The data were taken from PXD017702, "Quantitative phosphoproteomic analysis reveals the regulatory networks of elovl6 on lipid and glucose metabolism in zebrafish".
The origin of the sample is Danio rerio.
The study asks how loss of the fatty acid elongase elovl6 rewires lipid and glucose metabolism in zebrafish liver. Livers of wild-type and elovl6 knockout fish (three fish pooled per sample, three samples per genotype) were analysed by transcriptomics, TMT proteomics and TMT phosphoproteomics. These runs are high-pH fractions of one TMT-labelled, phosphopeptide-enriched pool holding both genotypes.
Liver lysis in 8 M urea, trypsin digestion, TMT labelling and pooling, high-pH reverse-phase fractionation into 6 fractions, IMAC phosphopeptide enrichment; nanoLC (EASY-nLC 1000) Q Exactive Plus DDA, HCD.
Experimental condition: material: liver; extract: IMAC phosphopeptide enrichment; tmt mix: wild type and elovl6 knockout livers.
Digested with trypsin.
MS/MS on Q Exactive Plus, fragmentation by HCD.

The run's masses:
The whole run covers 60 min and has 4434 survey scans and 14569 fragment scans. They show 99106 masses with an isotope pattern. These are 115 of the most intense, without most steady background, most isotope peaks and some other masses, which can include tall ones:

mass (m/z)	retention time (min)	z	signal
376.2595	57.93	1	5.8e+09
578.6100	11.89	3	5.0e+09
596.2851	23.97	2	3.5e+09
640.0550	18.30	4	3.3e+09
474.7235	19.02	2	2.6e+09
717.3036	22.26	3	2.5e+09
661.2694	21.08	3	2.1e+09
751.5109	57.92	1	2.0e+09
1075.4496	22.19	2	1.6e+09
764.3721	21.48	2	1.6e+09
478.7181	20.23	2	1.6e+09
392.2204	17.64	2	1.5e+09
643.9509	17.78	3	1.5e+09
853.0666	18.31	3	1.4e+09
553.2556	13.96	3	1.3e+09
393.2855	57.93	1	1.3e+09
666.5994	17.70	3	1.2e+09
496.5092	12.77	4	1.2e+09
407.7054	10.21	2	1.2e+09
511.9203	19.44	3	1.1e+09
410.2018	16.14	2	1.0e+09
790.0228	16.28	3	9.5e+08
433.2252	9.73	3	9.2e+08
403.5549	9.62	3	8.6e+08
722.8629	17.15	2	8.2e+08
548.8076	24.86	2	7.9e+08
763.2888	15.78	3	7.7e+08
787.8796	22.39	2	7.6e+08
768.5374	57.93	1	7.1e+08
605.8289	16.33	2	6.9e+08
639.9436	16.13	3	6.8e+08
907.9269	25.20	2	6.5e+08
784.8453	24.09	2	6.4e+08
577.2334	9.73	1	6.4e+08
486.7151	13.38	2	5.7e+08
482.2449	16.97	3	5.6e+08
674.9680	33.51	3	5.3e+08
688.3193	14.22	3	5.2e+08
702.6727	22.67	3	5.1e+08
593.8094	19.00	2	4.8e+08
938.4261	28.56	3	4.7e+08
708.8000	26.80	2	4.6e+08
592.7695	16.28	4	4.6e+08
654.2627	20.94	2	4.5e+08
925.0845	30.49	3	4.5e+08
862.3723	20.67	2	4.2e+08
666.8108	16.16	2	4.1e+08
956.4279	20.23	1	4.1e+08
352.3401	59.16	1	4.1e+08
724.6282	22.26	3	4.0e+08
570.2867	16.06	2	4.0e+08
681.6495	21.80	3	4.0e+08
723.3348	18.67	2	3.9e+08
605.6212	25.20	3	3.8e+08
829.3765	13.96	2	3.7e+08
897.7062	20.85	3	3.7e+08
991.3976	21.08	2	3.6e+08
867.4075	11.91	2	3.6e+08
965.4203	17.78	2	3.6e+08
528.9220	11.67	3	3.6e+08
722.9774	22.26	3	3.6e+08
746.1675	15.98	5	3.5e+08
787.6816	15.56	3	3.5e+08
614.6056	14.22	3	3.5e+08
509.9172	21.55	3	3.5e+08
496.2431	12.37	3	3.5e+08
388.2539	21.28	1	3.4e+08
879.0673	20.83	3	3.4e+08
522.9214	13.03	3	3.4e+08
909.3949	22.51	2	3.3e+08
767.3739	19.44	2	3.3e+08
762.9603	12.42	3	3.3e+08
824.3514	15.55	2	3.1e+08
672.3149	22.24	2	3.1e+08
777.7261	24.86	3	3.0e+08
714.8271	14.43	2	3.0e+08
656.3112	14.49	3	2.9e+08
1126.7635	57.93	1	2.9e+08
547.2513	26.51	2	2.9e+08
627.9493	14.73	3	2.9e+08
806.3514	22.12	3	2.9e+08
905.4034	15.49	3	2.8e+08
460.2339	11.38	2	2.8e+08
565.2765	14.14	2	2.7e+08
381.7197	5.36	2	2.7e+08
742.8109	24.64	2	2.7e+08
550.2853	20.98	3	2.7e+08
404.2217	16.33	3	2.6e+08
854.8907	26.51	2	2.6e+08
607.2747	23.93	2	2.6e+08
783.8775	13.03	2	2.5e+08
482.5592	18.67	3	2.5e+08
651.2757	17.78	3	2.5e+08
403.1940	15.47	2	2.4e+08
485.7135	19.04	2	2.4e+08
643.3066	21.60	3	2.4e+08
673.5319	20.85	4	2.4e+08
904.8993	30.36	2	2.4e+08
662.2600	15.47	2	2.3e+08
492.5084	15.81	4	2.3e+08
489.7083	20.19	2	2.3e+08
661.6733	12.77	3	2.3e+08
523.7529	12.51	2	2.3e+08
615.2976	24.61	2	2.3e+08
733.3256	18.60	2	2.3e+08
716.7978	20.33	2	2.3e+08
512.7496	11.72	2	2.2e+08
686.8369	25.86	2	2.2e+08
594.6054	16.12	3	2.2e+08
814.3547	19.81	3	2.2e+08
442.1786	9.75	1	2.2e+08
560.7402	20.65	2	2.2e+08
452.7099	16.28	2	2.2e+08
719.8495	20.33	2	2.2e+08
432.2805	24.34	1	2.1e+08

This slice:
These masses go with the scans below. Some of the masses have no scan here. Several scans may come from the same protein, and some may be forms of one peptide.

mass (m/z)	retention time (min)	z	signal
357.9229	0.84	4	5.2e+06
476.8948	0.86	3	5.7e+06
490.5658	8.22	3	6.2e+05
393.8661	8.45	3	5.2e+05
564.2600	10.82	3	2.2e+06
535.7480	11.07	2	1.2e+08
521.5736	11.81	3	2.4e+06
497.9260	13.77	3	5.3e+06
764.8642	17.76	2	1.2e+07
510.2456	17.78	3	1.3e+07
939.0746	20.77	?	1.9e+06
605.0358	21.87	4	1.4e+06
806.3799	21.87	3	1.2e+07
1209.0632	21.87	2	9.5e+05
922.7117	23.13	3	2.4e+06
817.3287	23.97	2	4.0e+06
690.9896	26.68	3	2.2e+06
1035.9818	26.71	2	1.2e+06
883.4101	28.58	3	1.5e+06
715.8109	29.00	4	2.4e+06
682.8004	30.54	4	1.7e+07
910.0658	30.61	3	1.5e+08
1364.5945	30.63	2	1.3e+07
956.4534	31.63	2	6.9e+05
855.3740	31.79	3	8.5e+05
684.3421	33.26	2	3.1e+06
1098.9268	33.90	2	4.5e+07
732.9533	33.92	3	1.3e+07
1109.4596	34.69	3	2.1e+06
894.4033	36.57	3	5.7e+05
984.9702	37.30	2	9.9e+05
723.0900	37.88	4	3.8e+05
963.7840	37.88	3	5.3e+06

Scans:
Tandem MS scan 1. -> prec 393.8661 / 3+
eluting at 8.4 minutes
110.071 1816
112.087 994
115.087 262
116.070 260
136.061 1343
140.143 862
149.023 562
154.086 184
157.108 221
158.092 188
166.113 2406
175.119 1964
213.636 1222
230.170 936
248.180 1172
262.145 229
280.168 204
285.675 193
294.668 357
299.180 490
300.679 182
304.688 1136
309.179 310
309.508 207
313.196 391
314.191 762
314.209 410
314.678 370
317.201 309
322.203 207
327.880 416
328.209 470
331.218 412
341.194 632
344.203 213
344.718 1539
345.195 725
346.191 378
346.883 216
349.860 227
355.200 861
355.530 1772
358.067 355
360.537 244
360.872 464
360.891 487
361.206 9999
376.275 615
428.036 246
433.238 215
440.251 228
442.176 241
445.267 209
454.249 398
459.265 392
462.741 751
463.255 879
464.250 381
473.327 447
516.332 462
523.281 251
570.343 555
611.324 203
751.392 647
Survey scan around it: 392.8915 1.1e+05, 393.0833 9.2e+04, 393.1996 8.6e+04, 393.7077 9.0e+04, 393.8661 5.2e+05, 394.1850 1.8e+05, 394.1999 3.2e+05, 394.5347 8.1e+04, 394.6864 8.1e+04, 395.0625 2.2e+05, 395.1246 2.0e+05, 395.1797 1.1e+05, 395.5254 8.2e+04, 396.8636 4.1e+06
Best hit: [TMT6plex]-SHS[Phospho]IDRR
Confidence: moderate
Source protein: Uncharacterized protein LOC777623 (zgc:154093, A0JMP3), if the peptide is right
Fragment ions:
imm(H)	110.07
imm(R-NH3)	112.09
y1-H2O	157.11
y1-NH3	158.09
y2++	166.11
y1	175.12
tag ion	230.17
b3-H3PO4++	262.15
y4++	280.17
y2-NH3	314.19
y5-H3PO4++	314.68
b1	317.20
y2	331.22
p-H3PO4+++	361.21
b6-H3PO4++	454.25
b3-H3PO4	523.28
b5-H3PO4	751.39

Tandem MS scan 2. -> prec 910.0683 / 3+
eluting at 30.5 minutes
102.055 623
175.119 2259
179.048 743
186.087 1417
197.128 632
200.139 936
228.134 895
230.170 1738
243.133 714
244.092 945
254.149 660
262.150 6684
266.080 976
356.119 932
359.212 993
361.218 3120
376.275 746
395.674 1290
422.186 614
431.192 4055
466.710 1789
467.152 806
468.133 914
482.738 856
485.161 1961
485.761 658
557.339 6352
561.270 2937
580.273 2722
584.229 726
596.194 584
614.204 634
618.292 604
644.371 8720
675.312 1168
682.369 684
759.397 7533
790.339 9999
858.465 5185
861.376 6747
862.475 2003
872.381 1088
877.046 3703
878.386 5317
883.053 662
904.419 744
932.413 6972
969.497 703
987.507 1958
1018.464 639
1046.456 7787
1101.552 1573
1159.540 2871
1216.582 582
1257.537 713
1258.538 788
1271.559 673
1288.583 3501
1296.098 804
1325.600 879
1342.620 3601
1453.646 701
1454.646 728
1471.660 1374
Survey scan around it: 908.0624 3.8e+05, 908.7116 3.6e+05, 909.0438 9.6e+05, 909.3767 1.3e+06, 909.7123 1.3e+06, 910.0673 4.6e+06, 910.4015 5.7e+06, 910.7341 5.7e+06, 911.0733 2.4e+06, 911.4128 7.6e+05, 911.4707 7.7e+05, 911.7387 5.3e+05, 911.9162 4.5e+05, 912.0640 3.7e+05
Best hit: [TMT6plex]-ESDGGDAANLEGS[Phospho]DNEVDSPVVSR
Confidence: very strong
Source protein: Coiled-coil domain-containing protein 86 (ccdc86, A2BG55)
Fragment ions:
imm(E)	102.06
y1	175.12
int AN	186.09
int PV	197.13
int NL-CO	200.14
int NL	228.13
tag ion	230.17
int LE	243.13
int NE	244.09
y2	262.15
b1	359.21
y3	361.22
int LEGS[Phospho]	467.15
y5	557.34
b3	561.27
b4	618.29
y6	644.37
b5	675.31
y7	759.40
b6	790.34
y8	858.47
b7	861.38
a8	904.42
b8	932.41
y9-H2O	969.50
y9	987.51
a9	1018.46
b9	1046.46
y10	1101.55
b10	1159.54
y11	1216.58
b11-NH3	1271.56
b11	1288.58
y13-H3PO4	1342.62
y14-H3PO4	1471.66

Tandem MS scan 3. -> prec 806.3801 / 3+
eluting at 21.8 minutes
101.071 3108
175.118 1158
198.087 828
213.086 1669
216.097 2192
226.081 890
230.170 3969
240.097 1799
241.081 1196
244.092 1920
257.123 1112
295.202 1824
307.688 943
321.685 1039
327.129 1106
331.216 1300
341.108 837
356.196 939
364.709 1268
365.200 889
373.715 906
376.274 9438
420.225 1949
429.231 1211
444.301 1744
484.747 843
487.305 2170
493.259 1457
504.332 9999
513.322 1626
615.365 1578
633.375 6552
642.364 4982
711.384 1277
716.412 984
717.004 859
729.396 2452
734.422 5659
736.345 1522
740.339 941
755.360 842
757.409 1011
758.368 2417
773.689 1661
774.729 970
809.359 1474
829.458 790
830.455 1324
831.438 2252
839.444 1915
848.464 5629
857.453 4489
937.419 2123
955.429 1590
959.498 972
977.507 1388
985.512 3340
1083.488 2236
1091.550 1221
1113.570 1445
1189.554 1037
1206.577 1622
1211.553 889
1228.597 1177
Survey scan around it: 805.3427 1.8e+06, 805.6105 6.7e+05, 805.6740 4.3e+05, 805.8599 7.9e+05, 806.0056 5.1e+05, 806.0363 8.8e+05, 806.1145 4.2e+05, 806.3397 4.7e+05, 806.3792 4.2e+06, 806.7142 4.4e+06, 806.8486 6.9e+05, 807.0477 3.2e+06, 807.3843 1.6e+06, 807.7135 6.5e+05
Best hit: [TMT6plex]-TLS[Phospho]ESQQQDNENTEQK[TMT6plex]
Confidence: very strong
Source protein: Protein RRP5 homolog (pdcd11, A0A8M1NCQ8)
Fragment ions:
imm(Q)	101.07
int SQ-H2O	198.09
int SQ	216.10
tag ion	230.17
int QD	244.09
int QQ	257.12
b1	331.22
y1	376.27
b2	444.30
y2-NH3	487.31
y2	504.33
b3-H3PO4	513.32
y3-H2O	615.37
y3	633.38
b4-H3PO4	642.36
y4-H2O	716.41
b5-H3PO4	729.40
y4	734.42
b4	740.34
b5-H2O	809.36
y5-H2O	830.46
y5-NH3	831.44
y5	848.46
b6-H3PO4	857.45
b6-H2O	937.42
b6	955.43
y6-H2O	959.50
y6	977.51
b7-H3PO4	985.51
b7	1083.49
y7	1091.55
b8-H3PO4	1113.57
y8-NH3	1189.55
y8	1206.58
b8	1211.55
b9-H3PO4	1228.60

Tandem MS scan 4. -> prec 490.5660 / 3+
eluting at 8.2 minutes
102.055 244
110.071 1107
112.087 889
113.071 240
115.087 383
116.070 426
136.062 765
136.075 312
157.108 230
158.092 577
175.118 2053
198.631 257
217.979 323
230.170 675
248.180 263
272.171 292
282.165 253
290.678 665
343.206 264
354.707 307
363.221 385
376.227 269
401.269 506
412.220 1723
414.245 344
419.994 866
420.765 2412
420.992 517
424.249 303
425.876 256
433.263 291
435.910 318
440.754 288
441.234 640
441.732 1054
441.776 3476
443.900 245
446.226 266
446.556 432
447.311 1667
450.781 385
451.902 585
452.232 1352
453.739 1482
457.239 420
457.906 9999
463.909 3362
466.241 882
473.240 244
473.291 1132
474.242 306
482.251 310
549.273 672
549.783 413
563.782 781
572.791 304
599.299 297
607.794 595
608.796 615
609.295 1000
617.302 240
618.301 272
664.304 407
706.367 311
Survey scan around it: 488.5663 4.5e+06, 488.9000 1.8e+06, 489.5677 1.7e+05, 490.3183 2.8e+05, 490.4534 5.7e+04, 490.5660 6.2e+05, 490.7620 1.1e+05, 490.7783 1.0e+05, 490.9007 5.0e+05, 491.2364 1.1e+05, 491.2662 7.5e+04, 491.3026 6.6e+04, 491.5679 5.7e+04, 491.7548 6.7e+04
Best hit: [TMT6plex]-GHRQDT[Phospho]GYAR
Confidence: very strong
Source protein: Dual specificity protein kinase CLK2 isoform X1 (clk2a, A0AC58HYG4)
Fragment ions:
imm(H)	110.07
imm(R-NH3)	112.09
imm(Y)	136.08
y1-H2O	157.11
y1-NH3	158.09
y1	175.12
tag ion	230.17
b3-NH3++	282.17
b3++	290.68
b4++	354.71
b5++	412.22
b2	424.25
b6-H3PO4++	453.74
p-H3PO4+++	457.91
y4	466.24
b7-H3PO4++	482.25
y5-H3PO4	549.27
b8-H3PO4++	563.78
b9-H3PO4++	599.30
y6-H3PO4	664.30

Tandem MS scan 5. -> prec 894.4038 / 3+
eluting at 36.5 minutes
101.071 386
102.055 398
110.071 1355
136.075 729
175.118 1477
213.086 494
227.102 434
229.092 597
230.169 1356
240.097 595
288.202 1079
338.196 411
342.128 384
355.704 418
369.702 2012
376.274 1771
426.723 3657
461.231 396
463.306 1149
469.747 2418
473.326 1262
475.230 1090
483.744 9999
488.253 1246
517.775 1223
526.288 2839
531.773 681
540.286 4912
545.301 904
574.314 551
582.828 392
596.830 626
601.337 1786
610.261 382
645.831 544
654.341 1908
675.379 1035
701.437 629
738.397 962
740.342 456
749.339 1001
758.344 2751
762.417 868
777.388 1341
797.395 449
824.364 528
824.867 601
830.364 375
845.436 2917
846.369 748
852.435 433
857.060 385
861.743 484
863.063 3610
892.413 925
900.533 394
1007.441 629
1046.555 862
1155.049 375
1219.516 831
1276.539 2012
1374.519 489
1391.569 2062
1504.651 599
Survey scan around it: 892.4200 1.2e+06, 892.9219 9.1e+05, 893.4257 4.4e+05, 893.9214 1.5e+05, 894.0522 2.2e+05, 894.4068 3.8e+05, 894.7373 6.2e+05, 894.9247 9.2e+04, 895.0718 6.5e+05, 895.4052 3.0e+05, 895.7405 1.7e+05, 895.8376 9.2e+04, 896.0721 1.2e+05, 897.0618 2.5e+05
Best hit: [TMT6plex]-EEIHNNLIDGPDDDYS[Phospho]GAELR
Confidence: very strong
Source protein: Uncharacterized protein LOC564690 (zgc:174904, A8WGQ6)
Fragment ions:
imm(E)	102.06
imm(H)	110.07
imm(Y)	136.08
y1	175.12
int PD	213.09
int NN	229.09
tag ion	230.17
y2	288.20
b4++	369.70
b5++	426.72
b6-NH3++	475.23
b6++	483.74
b2	488.25
b7-NH3++	531.77
b7++	540.29
y5	545.30
b8++	596.83
b3	601.34
y11-H3PO4++	610.26
b9-NH3++	645.83
b9++	654.34
b4	738.40
y7-H3PO4	777.39
b5	852.44
p-H3PO4+++	861.74
y8-H3PO4	892.41
y9-H3PO4	1007.44
y11-H3PO4	1219.52
y12-H3PO4	1276.54
y12	1374.52
y13-H3PO4	1391.57
y14-H3PO4	1504.65

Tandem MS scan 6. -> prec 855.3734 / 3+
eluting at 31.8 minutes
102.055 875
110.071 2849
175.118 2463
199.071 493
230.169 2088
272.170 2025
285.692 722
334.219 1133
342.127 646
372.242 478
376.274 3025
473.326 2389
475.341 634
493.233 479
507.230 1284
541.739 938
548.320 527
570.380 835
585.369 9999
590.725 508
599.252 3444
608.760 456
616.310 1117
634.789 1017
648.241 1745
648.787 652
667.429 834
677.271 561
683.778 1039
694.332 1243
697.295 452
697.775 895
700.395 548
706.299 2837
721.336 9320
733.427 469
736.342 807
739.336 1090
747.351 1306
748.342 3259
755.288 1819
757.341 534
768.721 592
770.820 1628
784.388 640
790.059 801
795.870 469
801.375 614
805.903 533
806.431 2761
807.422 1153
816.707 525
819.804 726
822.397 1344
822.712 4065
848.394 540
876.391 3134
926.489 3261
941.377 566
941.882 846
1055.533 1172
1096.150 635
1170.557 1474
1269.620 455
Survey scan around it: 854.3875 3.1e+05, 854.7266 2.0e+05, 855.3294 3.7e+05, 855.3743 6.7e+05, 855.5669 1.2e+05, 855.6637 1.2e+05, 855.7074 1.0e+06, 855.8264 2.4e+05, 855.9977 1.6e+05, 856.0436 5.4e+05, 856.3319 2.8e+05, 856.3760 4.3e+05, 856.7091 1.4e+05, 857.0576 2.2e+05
Best hit: [TMT6plex]-EEQMEHS[Phospho]DVDEPEDPSLLR
Confidence: very strong
Source protein: Transmembrane anterior posterior transformation protein 1 homolog isoform X1 (tapt1a, A0A8M3AGX4)
Fragment ions:
imm(E)	102.06
imm(H)	110.07
y1	175.12
tag ion	230.17
int DEP	342.13
b6++	507.23
b7-H3PO4++	541.74
y5	585.37
b7++	590.73
b8-H3PO4++	599.25
b3	616.31
b8++	648.24
b9-H3PO4++	648.79
b9++	697.78
y6	700.40
b10-H3PO4++	706.30
b4	747.35
b10++	755.29
b11-H3PO4++	770.82
y14-H3PO4++	795.87
b11++	819.80
p-H3PO4+++	822.71
a5	848.39
b5	876.39
y8	926.49
b14-H3PO4++	941.38
b14-H3PO4++ isotope	941.88
y9	1055.53
y10	1170.56
y11	1269.62

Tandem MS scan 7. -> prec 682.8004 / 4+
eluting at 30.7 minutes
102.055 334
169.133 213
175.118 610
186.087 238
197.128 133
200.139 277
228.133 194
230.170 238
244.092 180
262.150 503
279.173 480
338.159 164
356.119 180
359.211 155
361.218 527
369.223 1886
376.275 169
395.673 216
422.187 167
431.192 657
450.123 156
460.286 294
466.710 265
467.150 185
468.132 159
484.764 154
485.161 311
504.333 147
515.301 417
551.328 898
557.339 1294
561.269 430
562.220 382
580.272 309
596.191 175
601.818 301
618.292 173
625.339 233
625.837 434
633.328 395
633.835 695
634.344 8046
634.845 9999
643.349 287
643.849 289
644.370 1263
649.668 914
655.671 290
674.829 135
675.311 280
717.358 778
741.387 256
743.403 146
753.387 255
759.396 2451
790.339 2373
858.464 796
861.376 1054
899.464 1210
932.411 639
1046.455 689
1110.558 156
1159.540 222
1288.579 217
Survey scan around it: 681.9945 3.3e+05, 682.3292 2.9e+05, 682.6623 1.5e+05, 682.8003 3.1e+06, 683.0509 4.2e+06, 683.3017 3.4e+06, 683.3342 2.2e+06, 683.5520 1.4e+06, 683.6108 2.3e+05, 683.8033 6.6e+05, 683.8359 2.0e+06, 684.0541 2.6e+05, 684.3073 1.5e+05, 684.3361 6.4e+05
The same neutral mass as scan 2, in a different charge state and at about the same time. Shared peaks include that scan's b11, y1, y2, y3, y5, y6, y7 and y8.
Best hit: [TMT6plex]-ESDGGDAANLEGS[Phospho]DNEVDSPVVSR
Confidence: very strong
Source protein: Coiled-coil domain-containing protein 86 (ccdc86, A2BG55)
Fragment ions:
imm(E)	102.06
y1	175.12
tag ion	230.17
int GDA	244.09
y2	262.15
y5++	279.17
b1	359.21
y3	361.22
y4	460.29
int LEGS[Phospho]	467.15
y5	557.34
b3	561.27
b4	618.29
y6	644.37
b5	675.31
y7-H2O	741.39
y7	759.40
b6	790.34
y8	858.46
b7	861.38
b8	932.41
b9	1046.46
b10	1159.54
b11	1288.58

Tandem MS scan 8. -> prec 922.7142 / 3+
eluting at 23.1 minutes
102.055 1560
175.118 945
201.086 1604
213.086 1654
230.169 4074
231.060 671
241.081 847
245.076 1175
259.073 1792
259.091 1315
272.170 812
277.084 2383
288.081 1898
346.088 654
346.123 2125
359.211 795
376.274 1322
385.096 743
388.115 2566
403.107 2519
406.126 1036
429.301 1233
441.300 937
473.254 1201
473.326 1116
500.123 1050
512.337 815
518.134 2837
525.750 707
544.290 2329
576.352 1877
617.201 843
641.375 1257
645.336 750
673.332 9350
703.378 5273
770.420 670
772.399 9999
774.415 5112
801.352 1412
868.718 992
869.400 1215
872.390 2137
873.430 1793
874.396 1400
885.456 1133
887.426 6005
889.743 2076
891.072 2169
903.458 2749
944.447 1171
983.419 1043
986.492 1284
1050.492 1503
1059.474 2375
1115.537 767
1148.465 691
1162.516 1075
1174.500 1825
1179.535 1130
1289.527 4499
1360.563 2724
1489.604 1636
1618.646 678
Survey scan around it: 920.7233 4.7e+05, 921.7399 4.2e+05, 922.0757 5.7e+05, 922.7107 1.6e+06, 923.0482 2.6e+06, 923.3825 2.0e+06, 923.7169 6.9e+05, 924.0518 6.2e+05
Best hit: [TMT6plex]-ENAEVDGDDDAEEM[Oxidation]EAK[TMT6plex]T[Phospho]ED
Confidence: very strong
Source protein: Eukaryotic translation initiation factor 2 subunit 1 (eif2s1b, Q9I9E9)
Fragment ions:
imm(E)	102.06
int AE	201.09
tag ion	230.17
int DD	231.06
int EE-H2O	241.08
y2-H2O	245.08
int EM[Oxidation]-H2O	259.07
int EE	259.09
int EM[Oxidation]	277.08
int DGD	288.08
int DDD	346.09
y3-H3PO4	346.12
b1	359.21
int EEM[Oxidation]-H2O	388.12
int DGDD	403.11
int EEM[Oxidation]	406.13
int AK[TMT6plex]	429.30
b2	473.25
y7-H3PO4++	525.75
b3	544.29
a4	645.34
b4	673.33
y4-H3PO4	703.38
b5	772.40
y5-H3PO4	774.42
y4	801.35
y5	872.39
b6	887.43
y6-H3PO4	903.46
b7	944.45
y6-H2O	983.42
y7-H3PO4	1050.49
b8	1059.47
y7	1148.47
b9	1174.50
y8-H3PO4	1179.54
b10	1289.53
b11	1360.56
b12	1489.60
b13	1618.65

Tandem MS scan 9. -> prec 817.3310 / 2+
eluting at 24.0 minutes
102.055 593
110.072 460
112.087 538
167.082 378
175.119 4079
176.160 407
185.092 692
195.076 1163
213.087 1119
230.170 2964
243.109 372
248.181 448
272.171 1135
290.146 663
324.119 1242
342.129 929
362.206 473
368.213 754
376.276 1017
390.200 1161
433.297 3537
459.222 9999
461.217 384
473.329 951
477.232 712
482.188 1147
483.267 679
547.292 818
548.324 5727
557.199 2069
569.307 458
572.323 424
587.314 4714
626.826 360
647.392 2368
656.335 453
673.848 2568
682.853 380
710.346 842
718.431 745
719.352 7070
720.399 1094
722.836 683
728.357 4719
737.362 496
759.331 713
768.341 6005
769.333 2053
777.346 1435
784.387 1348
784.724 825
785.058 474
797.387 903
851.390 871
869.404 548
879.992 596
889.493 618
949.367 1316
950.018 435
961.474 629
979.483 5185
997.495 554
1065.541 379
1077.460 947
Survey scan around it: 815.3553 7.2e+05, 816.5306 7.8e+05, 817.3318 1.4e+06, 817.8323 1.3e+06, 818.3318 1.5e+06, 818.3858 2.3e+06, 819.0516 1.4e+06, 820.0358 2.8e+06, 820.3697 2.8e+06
Best hit: [TMT6plex]-C[Carbamidomethyl]S[Phospho]PPES[Phospho]PSLDR
Confidence: very strong
Source protein: Uncharacterized protein isoform X1 (ocln1, A0AB32U520)
Fragment ions:
imm(E)	102.06
imm(R-NH3)	112.09
y1	175.12
tag ion	230.17
y2	290.15
a1	362.21
b1	390.20
b2-H3PO4	459.22
b2	557.20
y5-H2O	569.31
y5	587.31
y6-H3PO4	656.34
p-H3PO4++	768.34
b6-H3PO4	949.37
y9-H3PO4	979.48
y9	1077.46

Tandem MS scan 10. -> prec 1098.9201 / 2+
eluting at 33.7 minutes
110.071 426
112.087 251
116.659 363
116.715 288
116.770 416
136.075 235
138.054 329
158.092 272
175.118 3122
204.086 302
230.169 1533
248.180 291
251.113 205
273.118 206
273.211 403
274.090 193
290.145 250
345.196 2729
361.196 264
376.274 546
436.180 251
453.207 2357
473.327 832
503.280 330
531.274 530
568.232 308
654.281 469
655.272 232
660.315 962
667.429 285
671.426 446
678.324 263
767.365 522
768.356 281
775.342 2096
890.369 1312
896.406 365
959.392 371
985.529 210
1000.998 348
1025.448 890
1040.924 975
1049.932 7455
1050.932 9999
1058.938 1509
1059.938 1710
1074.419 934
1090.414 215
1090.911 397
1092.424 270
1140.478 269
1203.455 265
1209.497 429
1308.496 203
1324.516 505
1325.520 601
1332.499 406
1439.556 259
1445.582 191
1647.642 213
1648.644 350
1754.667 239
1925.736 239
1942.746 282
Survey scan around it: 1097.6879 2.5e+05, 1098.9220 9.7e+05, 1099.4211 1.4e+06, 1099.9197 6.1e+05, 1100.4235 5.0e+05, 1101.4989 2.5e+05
Best hit: [TMT6plex]-DWEDDS[Phospho]DEEISNYDR
Confidence: strong
Source protein: Prostaglandin E synthase 3b isoform X1 (ptges3b, A0AC58IJH2)
Fragment ions:
imm(R-NH3)	112.09
imm(Y)	136.08
y1-NH3	158.09
y1	175.12
tag ion	230.17
y2-NH3	273.12
y2	290.15
b1	345.20
y3-NH3	436.18
y3	453.21
a2	503.28
b2	531.27
y5	654.28
b3	660.32
y6	767.37
b4	775.34
b5	890.37
y7	896.41
b6-H3PO4	959.39
y8	1025.45
p-H3PO4++	1049.93
b7-H3PO4	1074.42
p-NH3++	1090.41
p-NH3++ isotope	1090.91
y9	1140.48
b8-H3PO4	1203.46
y10-H3PO4	1209.50
y11-H3PO4	1324.52
y11-H3PO4 isotope	1325.52
b9-H3PO4	1332.50
y12-H3PO4	1439.56
b10-H3PO4	1445.58
y14-H3PO4	1754.67

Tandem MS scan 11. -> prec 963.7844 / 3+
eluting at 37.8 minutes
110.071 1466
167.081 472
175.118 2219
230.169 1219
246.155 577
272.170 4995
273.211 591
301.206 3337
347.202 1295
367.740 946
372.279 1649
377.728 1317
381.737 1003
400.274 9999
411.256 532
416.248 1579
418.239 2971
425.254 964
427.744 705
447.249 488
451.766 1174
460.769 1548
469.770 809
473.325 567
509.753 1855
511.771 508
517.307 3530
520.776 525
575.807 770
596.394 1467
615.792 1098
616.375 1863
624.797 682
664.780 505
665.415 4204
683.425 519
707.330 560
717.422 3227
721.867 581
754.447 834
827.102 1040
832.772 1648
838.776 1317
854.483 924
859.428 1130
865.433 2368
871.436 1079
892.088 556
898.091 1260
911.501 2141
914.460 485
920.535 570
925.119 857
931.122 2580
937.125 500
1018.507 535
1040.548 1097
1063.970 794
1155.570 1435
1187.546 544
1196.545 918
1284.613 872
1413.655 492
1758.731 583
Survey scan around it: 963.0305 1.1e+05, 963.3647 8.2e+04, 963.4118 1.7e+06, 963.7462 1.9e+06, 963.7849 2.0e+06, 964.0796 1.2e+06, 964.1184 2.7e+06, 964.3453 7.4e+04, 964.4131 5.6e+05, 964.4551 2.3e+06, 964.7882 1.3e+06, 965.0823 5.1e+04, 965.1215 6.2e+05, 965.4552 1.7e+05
Best hit: [TMT6plex]-AVPVS[Phospho]PSALDDDEEDEGHTVVATAR
Confidence: strong
Alternative assignments: [TMT6plex]-AVPVSPS[Phospho]ALDDDEEDEGHTVVATAR - very weak
Source protein: Tight junction protein 1 isoform X1 (tjp1b, A0AC58IYV1)
Fragment ions (best match):
imm(H)	110.07
y1	175.12
tag ion	230.17
y2	246.16
a1	273.21
b1	301.21
y3	347.20
a2	372.28
b2	400.27
y4	418.24
y8++	427.74
y9-H2O++	447.25
y10-H2O++	511.77
y5	517.31
y10++	520.78
b4	596.39
y6	616.38
b5-H3PO4	665.42
y13++	707.33
y7	717.42
y8	854.48
y9	911.50
b8-H3PO4	920.54
p-H3PO4+++	931.12
b8	1018.51
y10	1040.55
y20++	1063.97
y11	1155.57
y23-H3PO4++	1196.55
y12	1284.61
y13	1413.66
y16	1758.73

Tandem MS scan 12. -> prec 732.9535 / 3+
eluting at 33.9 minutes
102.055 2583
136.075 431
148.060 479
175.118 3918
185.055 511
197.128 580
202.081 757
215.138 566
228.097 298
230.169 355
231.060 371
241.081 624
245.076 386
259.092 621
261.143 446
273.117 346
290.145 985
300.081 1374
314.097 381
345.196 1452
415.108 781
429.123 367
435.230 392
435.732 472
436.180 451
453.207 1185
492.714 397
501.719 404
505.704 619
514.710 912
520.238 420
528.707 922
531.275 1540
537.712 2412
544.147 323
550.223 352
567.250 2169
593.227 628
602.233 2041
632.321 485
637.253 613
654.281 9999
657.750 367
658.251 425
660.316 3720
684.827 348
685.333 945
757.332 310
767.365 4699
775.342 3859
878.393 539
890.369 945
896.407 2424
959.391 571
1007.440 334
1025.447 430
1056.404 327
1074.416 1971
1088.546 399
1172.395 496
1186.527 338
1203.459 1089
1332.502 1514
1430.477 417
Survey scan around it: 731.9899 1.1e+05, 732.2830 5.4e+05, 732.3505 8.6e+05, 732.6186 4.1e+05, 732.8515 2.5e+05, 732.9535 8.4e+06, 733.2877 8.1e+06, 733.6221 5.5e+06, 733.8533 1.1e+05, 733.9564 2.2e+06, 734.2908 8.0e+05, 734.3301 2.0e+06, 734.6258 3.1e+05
The same neutral mass as scan 10, at another charge and at about the same time. Shared peaks include that scan's b5, y1, y2, y3, y5, y6, y7 and y8.
Best hit: [TMT6plex]-DWEDDS[Phospho]DEEISNYDR
Confidence: very strong
Source protein: Prostaglandin E synthase 3b isoform X1 (ptges3b, A0AC58IJH2)
Fragment ions:
imm(E)	102.06
imm(Y)	136.08
y1	175.12
int SN	202.08
tag ion	230.17
int DD	231.06
int EE-H2O	241.08
int ED	245.08
int EE	259.09
y2-NH3	273.12
y2	290.15
b1	345.20
y3-NH3	436.18
y3	453.21
b2	531.28
y4-NH3	550.22
y4	567.25
a3	632.32
y5-NH3	637.25
y5	654.28
b3	660.32
b4-H2O	757.33
y6	767.37
b4	775.34
y7-H2O	878.39
b5	890.37
y7	896.41
b6-H3PO4	959.39
y8-H2O	1007.44
y8	1025.45
b7-H3PO4	1074.42
b7	1172.40
b8-H3PO4	1203.46
b9-H3PO4	1332.50
b9	1430.48

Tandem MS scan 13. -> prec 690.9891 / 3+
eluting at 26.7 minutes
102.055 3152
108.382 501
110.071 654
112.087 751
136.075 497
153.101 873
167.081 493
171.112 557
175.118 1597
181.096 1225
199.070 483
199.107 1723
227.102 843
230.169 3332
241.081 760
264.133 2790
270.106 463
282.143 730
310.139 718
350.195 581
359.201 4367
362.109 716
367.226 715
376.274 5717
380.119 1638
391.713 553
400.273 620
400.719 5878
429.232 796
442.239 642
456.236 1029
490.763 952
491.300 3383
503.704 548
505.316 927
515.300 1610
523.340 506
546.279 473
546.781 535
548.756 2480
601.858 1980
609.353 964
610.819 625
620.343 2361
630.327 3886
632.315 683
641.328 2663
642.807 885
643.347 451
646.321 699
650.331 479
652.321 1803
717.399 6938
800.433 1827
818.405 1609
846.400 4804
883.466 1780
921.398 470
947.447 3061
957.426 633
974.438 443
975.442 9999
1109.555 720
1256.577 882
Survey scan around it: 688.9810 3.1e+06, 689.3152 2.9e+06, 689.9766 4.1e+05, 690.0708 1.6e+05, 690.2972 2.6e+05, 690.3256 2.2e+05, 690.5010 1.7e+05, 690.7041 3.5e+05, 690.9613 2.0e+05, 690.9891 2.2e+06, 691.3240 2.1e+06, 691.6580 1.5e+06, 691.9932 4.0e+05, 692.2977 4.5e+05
Best hit: [TMT6plex]-GLDDSEEPTT[Phospho]PEDK[TMT6plex]
Confidence: strong
Alternative assignments: [TMT6plex]-GLDDSEEPT[Phospho]TPEDK[TMT6plex] - very weak
Source protein: Serine/threonine-protein kinase (prkd3, E7F9Z2)
Fragment ions (best match):
imm(E)	102.06
int PT-CO	171.11
int PT-H2O	181.10
int PT	199.11
int EP	227.10
tag ion	230.17
y4-H2O++	350.20
y4++	359.20
int PTT[Phospho]-H2O	362.11
y1	376.27
int PTT[Phospho]	380.12
b2	400.27
y5-H3PO4++	400.72
y2	491.30
b3	515.30
y7++	548.76
y3	620.34
b4	630.33
y4	717.40
y5-H3PO4	800.43
a6	818.41
b6	846.40
a7	947.45
b7-H2O	957.43
b7	975.44
b10-H3PO4	1256.58

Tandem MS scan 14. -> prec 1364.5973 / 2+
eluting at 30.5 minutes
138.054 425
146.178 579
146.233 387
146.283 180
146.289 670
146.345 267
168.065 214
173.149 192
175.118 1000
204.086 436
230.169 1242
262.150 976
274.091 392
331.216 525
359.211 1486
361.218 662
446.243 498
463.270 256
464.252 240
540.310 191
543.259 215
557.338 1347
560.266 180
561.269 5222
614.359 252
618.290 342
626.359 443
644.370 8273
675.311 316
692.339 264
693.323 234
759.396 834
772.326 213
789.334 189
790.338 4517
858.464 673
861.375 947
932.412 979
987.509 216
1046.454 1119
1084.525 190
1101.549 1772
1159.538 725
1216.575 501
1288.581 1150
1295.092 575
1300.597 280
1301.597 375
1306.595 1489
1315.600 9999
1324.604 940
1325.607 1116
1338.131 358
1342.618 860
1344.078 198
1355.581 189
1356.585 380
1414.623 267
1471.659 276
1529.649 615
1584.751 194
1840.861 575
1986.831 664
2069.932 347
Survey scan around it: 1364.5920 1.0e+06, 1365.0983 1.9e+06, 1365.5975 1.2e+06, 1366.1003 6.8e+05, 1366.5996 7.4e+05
Same neutral mass as scan 2, at another charge and at about the same time. The peaks in common include that scan's y3, y5, y6, y7, y8, y9, y10 and y11.
Best hit: [TMT6plex]-ESDGGDAANLEGS[Phospho]DNEVDSPVVSR
Confidence: very strong
Source protein: Coiled-coil domain-containing protein 86 (ccdc86, A2BG55)
Fragment ions:
y1	175.12
tag ion	230.17
y2	262.15
a1	331.22
b1	359.21
y3	361.22
b2	446.24
y5-NH3	540.31
b3-H2O	543.26
y5	557.34
b3	561.27
b4	618.29
y6-H2O	626.36
y6	644.37
b5	675.31
y7	759.40
b6-H2O	772.33
b6	790.34
y8	858.46
b7	861.38
b8	932.41
y9	987.51
b9	1046.45
y10-NH3	1084.53
y10	1101.55
b10	1159.54
y11	1216.58
b11	1288.58
p-H3PO4++	1315.60
y13-H3PO4	1342.62
p-H2O++	1355.58
b13-H3PO4	1414.62
y14-H3PO4	1471.66
b14-H3PO4	1529.65
y15-H3PO4	1584.75
y18-H3PO4	1840.86
b18-H3PO4	1986.83
y21-H3PO4	2069.93

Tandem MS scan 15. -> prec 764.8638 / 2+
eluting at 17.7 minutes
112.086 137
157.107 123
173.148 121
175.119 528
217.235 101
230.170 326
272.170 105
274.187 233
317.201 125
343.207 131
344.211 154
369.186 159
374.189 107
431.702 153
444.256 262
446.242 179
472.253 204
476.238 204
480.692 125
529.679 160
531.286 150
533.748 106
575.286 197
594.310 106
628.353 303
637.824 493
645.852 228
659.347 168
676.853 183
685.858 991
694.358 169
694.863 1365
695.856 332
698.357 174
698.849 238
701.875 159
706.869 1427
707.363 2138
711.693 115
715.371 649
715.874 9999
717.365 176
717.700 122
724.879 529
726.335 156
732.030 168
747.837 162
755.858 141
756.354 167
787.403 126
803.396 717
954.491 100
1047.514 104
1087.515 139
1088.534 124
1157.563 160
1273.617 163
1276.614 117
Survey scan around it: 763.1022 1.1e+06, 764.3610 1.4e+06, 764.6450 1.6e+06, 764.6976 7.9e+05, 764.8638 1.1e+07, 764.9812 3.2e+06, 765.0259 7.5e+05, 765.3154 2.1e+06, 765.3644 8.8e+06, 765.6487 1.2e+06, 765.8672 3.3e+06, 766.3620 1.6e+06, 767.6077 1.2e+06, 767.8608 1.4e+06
Best hit: [TMT6plex]-SEELDRES[Phospho]VR
Confidence: very strong
Source protein: Motile sperm domain-containing 2 (mospd2, A0A2R8QKX7)
Fragment ions:
imm(R-NH3)	112.09
y1-H2O	157.11
y1	175.12
tag ion	230.17
y2	274.19
b1	317.20
y3-H3PO4	343.21
b2	446.24
y4-H3PO4	472.25
b3	575.29
y5-H3PO4	628.35
p-H3PO4++	715.87
y5	726.34
p-H2O++	755.86
p-NH3++	756.35
b5	803.40
b7	1088.53
b8-H3PO4	1157.56

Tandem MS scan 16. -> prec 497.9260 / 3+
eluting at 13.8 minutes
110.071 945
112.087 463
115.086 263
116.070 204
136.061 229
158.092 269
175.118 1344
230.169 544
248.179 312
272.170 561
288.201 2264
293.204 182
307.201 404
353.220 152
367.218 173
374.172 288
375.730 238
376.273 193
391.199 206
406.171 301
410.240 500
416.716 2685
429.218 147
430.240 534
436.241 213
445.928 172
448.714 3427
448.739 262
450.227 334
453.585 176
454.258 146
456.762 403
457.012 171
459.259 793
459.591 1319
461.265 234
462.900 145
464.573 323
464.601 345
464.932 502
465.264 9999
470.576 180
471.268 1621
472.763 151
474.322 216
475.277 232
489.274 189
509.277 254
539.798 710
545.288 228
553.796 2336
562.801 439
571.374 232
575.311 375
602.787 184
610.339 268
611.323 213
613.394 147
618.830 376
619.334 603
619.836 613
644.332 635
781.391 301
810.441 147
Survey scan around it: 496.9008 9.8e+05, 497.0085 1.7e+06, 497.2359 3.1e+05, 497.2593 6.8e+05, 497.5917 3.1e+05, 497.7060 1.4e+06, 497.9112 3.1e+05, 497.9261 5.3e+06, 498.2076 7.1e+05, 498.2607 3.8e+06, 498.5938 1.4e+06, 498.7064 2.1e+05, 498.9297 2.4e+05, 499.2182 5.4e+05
Best hit: [TMT6plex]-INRHS[Phospho]SAEIR
Confidence: very strong
Source protein: Dedicator of cytokinesis 8 (dock8, F1QJ79)
Fragment ions:
imm(H)	110.07
imm(R-NH3)	112.09
y1-NH3	158.09
y1	175.12
tag ion	230.17
y2	288.20
b3++	307.20
b4-NH3++	367.22
b4++	375.73
y7-H3PO4++	391.20
b5-H3PO4++	410.24
b5-H2O++	450.23
p-H3PO4+++	465.26
b7-H3PO4++	489.27
b8-H3PO4++	553.80
y5	575.31
b8++	602.79
b9-H3PO4++	610.34
b3	613.39
y6-H3PO4	644.33
y7-H3PO4	781.39

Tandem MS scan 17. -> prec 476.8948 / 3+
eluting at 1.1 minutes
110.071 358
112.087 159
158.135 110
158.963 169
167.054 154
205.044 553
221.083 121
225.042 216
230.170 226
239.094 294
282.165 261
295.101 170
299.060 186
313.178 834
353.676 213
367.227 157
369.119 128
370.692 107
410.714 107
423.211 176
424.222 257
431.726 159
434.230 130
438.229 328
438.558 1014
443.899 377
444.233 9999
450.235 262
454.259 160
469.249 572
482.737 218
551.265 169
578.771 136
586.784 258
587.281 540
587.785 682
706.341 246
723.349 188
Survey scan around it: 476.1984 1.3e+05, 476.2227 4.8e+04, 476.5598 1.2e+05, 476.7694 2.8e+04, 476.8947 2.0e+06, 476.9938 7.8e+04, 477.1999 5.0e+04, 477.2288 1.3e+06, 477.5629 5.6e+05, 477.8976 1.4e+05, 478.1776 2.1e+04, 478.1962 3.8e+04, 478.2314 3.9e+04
Best hit: [TMT6plex]-HSHDRPQS[Phospho]R
Confidence: very strong
Source protein: Suppressor of fused homolog (sufu, A9JRW8)
Fragment ions:
imm(H)	110.07
imm(R-NH3)	112.09
tag ion	230.17
y5-H3PO4++	313.18
b4++	353.68
b1	367.23
y6-H3PO4++	370.69
b5-NH3++	423.21
b5++	431.73
p-H3PO4+++	444.23
b2	454.26
y4-H3PO4	469.25
y8-H3PO4++	482.74
b4	706.34

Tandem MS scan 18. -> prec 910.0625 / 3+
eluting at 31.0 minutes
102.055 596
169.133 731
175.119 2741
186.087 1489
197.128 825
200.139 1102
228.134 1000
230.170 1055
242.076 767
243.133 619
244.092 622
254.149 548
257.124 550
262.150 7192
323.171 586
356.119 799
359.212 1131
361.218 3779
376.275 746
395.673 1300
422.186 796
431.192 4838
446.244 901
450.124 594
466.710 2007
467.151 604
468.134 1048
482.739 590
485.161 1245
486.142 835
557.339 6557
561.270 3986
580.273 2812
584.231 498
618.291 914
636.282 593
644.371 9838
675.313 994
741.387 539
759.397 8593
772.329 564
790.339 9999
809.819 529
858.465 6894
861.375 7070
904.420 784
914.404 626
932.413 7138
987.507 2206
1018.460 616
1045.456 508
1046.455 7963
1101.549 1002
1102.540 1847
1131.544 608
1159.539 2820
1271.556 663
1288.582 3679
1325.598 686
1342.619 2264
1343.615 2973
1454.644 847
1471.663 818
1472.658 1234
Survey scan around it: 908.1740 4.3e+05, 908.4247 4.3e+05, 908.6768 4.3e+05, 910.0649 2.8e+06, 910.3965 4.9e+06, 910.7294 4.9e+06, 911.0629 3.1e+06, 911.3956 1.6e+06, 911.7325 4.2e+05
The same neutral mass as scan 7, at another charge and at about the same time. Recurring here: that scan's b11, y1, y2, y3, y5, y6, y7 and y8.
Best hit: [TMT6plex]-ESDGGDAANLEGS[Phospho]DNEVDSPVVSR
Confidence: very strong
Source protein: Coiled-coil domain-containing protein 86 (ccdc86, A2BG55)
Fragment ions:
imm(E)	102.06
int PV-CO	169.13
y1	175.12
int AN	186.09
int PV	197.13
int NL-CO	200.14
int NL	228.13
tag ion	230.17
int LE	243.13
int NE	244.09
int AAN	257.12
y2	262.15
b1	359.21
y3	361.22
b2	446.24
int LEGS[Phospho]	467.15
y5	557.34
b3	561.27
b4	618.29
y6	644.37
b5	675.31
y7-H2O	741.39
y7	759.40
b6-H2O	772.33
b6	790.34
y8	858.47
b7	861.38
a8	904.42
b8-H2O	914.40
b8	932.41
y9	987.51
a9	1018.46
b9	1046.46
y10	1101.55
a10	1131.54
b10	1159.54
b11-NH3	1271.56
b11	1288.58
y13-H3PO4	1342.62
y13-H3PO4 isotope	1343.62
y14-H3PO4	1471.66
y14-H3PO4 isotope	1472.66

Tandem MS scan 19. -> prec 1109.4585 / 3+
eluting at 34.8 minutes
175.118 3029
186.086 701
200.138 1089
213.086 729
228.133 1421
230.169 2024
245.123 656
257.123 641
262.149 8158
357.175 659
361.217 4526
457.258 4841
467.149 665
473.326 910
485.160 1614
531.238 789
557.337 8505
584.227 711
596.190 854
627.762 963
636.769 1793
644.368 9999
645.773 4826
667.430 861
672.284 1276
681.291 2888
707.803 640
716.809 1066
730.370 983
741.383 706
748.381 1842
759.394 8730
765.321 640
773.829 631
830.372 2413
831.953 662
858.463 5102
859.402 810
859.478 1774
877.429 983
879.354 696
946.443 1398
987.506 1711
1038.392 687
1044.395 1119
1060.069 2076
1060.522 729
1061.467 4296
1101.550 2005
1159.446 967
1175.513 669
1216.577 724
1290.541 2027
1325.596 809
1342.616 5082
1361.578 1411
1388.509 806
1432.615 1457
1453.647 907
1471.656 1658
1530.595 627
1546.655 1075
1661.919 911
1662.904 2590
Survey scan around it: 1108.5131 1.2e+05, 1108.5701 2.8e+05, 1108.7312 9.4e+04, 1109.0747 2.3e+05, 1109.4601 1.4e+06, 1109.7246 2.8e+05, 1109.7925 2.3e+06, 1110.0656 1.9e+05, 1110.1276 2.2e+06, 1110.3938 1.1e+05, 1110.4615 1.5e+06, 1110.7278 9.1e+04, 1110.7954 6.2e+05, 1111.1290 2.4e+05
Relative to scan 2, the neutral mass is about 598.17 Da heavier. The peaks in common include scan 2's y3, y5, y6, y7, y8, y9, y10 and y11. Shifted by that mass: that scan's b3 to 1159.45 (b7 here), b6 to 1388.51 (b10 here), b8 to 1530.60 (b12 here).
Best hit: [Acetyl]-STC[Carbamidomethyl]K[TMT6plex]ES[Phospho]DGGDAANLEGS[Phospho]DNEVDSPVVSR
Confidence: weak
Alternative assignments: [Acetyl]-S[Phospho]TC[Carbamidomethyl]K[TMT6plex]ESDGGDAANLEGS[Phospho]DNEVDSPVVSR - very weak
Source protein: Coiled-coil domain-containing protein 86 (ccdc86, A2BG55)
Fragment ions (best match):
y1	175.12
int AN	186.09
int NL-CO	200.14
b2-H2O	213.09
int NL	228.13
tag ion	230.17
y2-NH3	245.12
int AAN	257.12
y2	262.15
int NLE	357.18
y3	361.22
int LEGS[Phospho]	467.15
b7-H3PO4++	531.24
y5	557.34
y6	644.37
b10-H3PO4++	645.77
b11-H3PO4++	681.29
b12-H3PO4++	716.81
b4-H2O	730.37
y7-H2O	741.38
b4	748.38
y7	759.39
b13-H3PO4++	773.83
b14-H3PO4++	830.37
y8	858.46
b5	877.43
b14++	879.35
b6-H3PO4	946.44
y9	987.51
b7-H3PO4	1061.47
y10	1101.55
b7	1159.45
b9-H3PO4	1175.51
y11	1216.58
b10-H3PO4	1290.54
y13-H3PO4	1342.62
b11-H3PO4	1361.58
b10	1388.51
b12-H3PO4	1432.62
y14-H3PO4	1471.66
b12	1530.60
b13-H3PO4	1546.66

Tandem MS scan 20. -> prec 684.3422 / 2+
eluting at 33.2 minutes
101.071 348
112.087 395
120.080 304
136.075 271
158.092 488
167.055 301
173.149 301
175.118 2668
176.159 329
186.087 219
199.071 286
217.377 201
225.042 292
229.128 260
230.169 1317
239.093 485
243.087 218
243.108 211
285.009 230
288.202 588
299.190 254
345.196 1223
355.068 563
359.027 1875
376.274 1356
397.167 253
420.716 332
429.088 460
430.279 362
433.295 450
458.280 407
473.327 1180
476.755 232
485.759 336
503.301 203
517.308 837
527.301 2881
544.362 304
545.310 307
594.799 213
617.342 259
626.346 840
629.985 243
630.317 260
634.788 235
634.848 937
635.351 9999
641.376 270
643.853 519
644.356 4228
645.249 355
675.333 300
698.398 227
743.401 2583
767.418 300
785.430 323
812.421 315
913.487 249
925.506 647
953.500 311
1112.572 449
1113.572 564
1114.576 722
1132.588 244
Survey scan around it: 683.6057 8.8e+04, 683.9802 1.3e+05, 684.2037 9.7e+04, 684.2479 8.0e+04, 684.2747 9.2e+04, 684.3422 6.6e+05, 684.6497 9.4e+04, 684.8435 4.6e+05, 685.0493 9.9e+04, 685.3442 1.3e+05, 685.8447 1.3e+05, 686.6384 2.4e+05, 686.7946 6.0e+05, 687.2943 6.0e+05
Best hit: [TMT6plex]-DIS[Phospho]PESLAAR
Confidence: very strong
Source protein: Tight junction protein 1 isoform X1 (tjp1b, A0AC58IYV1)
Fragment ions:
imm(R-NH3)	112.09
y1-NH3	158.09
y1	175.12
y2-NH3	229.13
tag ion	230.17
b1	345.20
y4	430.28
b2	458.28
y5	517.31
b3-H3PO4	527.30
p-H3PO4++	635.35
p-H2O++	675.33
y7	743.40
y8-H3PO4	812.42
y9-H3PO4	925.51

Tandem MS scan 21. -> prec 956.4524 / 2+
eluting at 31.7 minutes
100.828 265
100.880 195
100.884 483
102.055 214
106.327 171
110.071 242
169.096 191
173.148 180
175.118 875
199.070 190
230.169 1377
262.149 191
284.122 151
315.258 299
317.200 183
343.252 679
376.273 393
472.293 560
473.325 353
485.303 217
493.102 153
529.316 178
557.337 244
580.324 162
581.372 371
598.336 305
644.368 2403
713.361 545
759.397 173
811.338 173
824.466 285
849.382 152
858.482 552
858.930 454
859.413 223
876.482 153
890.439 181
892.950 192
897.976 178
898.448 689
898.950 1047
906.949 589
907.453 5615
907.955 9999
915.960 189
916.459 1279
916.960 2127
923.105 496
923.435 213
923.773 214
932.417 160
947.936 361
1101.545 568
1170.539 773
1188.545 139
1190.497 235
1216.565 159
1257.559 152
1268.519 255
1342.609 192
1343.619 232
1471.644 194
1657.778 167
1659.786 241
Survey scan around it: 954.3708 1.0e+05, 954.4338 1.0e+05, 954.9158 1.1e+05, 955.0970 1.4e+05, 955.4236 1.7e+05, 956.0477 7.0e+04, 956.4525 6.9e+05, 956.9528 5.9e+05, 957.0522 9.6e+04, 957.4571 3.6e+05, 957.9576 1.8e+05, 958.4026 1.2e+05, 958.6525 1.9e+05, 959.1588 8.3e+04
Relative to scan 18, this peptide measures about 816.28 Da lighter. The peaks in common include scan 18's y1, y2, y5, y6, y7 and y10.
Best hit: [TMT6plex]-LEGS[Phospho]DNEVDSPVVSR
Confidence: very strong
Source protein: Coiled-coil domain-containing protein 86 (ccdc86, A2BG55)
Fragment ions:
imm(E)	102.06
y1	175.12
tag ion	230.17
y2	262.15
a1	315.26
b1	343.25
b2	472.29
b3	529.32
y5	557.34
b4-H3PO4	598.34
y6	644.37
b5-H3PO4	713.36
y7	759.40
b5	811.34
p-H3PO4++	907.45
p-H3PO4++ isotope	907.96
p-NH3++	947.94
y10	1101.55
b9-H3PO4	1170.54
y11	1216.57
b9	1268.52
y13-H3PO4	1342.61
y13-H3PO4 isotope	1343.62
y14-H3PO4	1471.64

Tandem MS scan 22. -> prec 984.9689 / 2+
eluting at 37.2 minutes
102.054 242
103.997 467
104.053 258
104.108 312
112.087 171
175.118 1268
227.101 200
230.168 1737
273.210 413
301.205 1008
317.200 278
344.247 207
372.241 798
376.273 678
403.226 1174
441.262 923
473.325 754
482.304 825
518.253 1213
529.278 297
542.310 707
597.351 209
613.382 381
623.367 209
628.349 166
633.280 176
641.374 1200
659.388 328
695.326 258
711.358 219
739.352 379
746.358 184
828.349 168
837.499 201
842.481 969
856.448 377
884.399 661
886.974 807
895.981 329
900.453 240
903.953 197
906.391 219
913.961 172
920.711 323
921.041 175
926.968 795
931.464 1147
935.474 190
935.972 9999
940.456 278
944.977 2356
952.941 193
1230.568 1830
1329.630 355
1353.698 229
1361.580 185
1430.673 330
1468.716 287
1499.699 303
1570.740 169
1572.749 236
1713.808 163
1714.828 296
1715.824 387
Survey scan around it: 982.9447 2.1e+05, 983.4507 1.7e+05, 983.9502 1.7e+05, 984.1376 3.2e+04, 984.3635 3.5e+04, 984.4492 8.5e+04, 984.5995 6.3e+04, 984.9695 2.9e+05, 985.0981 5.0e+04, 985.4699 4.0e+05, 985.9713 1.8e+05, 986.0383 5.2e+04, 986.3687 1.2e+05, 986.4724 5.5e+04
Best hit: [TMT6plex]-AAS[Phospho]TVPVQC[Carbamidomethyl]LDDVER
Confidence: very strong
Source protein: Zgc:76869 (azi2, Q6NZS7)
Fragment ions:
imm(E)	102.05
imm(R-NH3)	112.09
y1	175.12
tag ion	230.17
a1	273.21
b1	301.21
a2	344.25
b2	372.24
y3	403.23
b3-H3PO4	441.26
y4	518.25
b4-H3PO4	542.31
y5	633.28
b5-H3PO4	641.37
a5	711.36
b5	739.35
y6	746.36
b7-H3PO4	837.50
y7	906.39
b7	935.47
p-H3PO4++	935.97
y10	1230.57
y11	1329.63
b11-H3PO4	1353.70
y12	1430.67
b12-H3PO4	1468.72
y13-H3PO4	1499.70
y14-H3PO4	1570.74

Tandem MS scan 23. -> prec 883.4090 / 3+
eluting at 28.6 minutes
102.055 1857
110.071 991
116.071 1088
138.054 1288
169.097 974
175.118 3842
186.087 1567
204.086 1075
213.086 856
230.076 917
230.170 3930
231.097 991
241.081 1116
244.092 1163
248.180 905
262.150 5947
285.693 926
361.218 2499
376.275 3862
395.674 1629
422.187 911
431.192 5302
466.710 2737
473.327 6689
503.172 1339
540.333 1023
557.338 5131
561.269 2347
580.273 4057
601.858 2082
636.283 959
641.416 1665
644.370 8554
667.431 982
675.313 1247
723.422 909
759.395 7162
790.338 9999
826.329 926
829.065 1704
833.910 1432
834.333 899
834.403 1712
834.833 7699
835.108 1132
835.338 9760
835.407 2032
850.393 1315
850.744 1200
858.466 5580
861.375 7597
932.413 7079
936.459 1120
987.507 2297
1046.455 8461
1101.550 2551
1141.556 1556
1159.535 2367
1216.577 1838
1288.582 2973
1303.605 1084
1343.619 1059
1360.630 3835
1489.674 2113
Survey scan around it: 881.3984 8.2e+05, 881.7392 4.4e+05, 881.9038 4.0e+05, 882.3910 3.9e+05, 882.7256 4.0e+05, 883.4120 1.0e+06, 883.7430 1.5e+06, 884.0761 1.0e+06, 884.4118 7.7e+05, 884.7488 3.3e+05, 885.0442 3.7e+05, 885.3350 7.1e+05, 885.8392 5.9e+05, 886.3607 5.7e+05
Compared with scan 18, the neutral mass is about 79.96 Da lighter. Recurring here: scan 18's y2, y3, y5, y6, y7, y8, y9 and y10.
Best hit: [TMT6plex]-ESDGGDAANLEGSDNEVDSPVVSR
Confidence: very strong
Source protein: Coiled-coil domain-containing protein 86 (ccdc86, A2BG55)
Fragment ions:
imm(E)	102.06
y1	175.12
int AN	186.09
int DN	230.08
tag ion	230.17
int NE	244.09
y2	262.15
y3	361.22
y5	557.34
b3	561.27
y6	644.37
b5	675.31
y7	759.40
b6	790.34
y16-NH3++	850.39
y8	858.47
b7	861.38
b8	932.41
y9	987.51
b9	1046.46
y10	1101.55
b10	1159.54
y11	1216.58
b11	1288.58
y12	1303.61
y13	1360.63
y14	1489.67

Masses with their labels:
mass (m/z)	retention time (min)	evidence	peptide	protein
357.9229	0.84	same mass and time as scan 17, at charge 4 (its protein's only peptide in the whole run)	[TMT6plex]-HSHDRPQS[Phospho]R	sufu (rests on one peptide)
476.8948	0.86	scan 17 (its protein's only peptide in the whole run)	[TMT6plex]-HSHDRPQS[Phospho]R	sufu (rests on one peptide)
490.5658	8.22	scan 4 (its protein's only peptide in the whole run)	[TMT6plex]-GHRQDT[Phospho]GYAR	clk2a (rests on one peptide)
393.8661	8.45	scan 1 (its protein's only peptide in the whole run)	[TMT6plex]-SHS[Phospho]IDRR (uncertain)	Uncharacterized protein LOC777623 (A0JMP3), if the peptide is right (rests on one peptide)
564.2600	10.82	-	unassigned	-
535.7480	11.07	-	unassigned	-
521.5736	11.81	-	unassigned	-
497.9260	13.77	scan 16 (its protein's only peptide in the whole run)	[TMT6plex]-INRHS[Phospho]SAEIR	dock8 (rests on one peptide)
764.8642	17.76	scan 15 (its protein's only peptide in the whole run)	[TMT6plex]-SEELDRES[Phospho]VR	mospd2 (rests on one peptide)
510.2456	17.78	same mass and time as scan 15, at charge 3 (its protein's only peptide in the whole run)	[TMT6plex]-SEELDRES[Phospho]VR	mospd2 (rests on one peptide)
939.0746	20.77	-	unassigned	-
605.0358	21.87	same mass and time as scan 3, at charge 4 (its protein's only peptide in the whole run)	[TMT6plex]-TLS[Phospho]ESQQQDNENTEQK[TMT6plex]	pdcd11 (rests on one peptide)
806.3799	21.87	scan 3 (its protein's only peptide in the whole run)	[TMT6plex]-TLS[Phospho]ESQQQDNENTEQK[TMT6plex]	pdcd11 (rests on one peptide)
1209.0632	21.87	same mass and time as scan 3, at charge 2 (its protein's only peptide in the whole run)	[TMT6plex]-TLS[Phospho]ESQQQDNENTEQK[TMT6plex]	pdcd11 (rests on one peptide)
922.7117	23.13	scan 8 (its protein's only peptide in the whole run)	[TMT6plex]-ENAEVDGDDDAEEM[Oxidation]EAK[TMT6plex]T[Phospho]ED	eif2s1b (rests on one peptide)
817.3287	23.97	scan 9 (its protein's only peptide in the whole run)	[TMT6plex]-C[Carbamidomethyl]S[Phospho]PPES[Phospho]PSLDR	ocln1 (rests on one peptide)
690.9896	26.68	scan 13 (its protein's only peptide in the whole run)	[TMT6plex]-GLDDSEEPTT[Phospho]PEDK[TMT6plex] (site uncertain)	prkd3 (rests on one peptide)
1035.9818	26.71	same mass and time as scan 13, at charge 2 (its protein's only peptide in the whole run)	[TMT6plex]-GLDDSEEPTT[Phospho]PEDK[TMT6plex] (site uncertain)	prkd3 (rests on one peptide)
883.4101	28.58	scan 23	[TMT6plex]-ESDGGDAANLEGSDNEVDSPVVSR	ccdc86
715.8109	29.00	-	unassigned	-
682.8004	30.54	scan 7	[TMT6plex]-ESDGGDAANLEGS[Phospho]DNEVDSPVVSR	ccdc86
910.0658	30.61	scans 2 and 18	[TMT6plex]-ESDGGDAANLEGS[Phospho]DNEVDSPVVSR	ccdc86
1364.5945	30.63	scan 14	[TMT6plex]-ESDGGDAANLEGS[Phospho]DNEVDSPVVSR	ccdc86
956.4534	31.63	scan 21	[TMT6plex]-LEGS[Phospho]DNEVDSPVVSR	ccdc86
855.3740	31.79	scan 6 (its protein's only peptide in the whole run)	[TMT6plex]-EEQMEHS[Phospho]DVDEPEDPSLLR	tapt1a (rests on one peptide)
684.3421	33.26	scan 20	[TMT6plex]-DIS[Phospho]PESLAAR	tjp1b
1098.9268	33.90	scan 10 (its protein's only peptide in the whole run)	[TMT6plex]-DWEDDS[Phospho]DEEISNYDR	ptges3b (rests on one peptide)
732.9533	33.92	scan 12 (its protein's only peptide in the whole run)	[TMT6plex]-DWEDDS[Phospho]DEEISNYDR	ptges3b (rests on one peptide)
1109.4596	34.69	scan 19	[Acetyl]-STC[Carbamidomethyl]K[TMT6plex]ES[Phospho]DGGDAANLEGS[Phospho]DNEVDSPVVSR (site uncertain)	ccdc86
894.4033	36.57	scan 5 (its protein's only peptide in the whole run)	[TMT6plex]-EEIHNNLIDGPDDDYS[Phospho]GAELR	Uncharacterized protein LOC564690 (A8WGQ6) (rests on one peptide)
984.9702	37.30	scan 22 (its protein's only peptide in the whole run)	[TMT6plex]-AAS[Phospho]TVPVQC[Carbamidomethyl]LDDVER	azi2 (rests on one peptide)
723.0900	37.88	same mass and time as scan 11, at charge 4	[TMT6plex]-AVPVS[Phospho]PSALDDDEEDEGHTVVATAR (site uncertain)	tjp1b
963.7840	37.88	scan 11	[TMT6plex]-AVPVS[Phospho]PSALDDDEEDEGHTVVATAR (site uncertain)	tjp1b

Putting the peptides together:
- Scans 2, 7, 14, 18, 19, 21 and 23: 3 peptides of Coiled-coil domain-containing protein 86 (ccdc86, A2BG55). These scans cover residues 2-29 of its 283 residues.
- Scans 11 and 20: 2 peptides of Tight junction protein 1 isoform X1 (tjp1b, A0AC58IYV1). These scans cover residues 328-337 and 1711-1735 of its 1853 residues.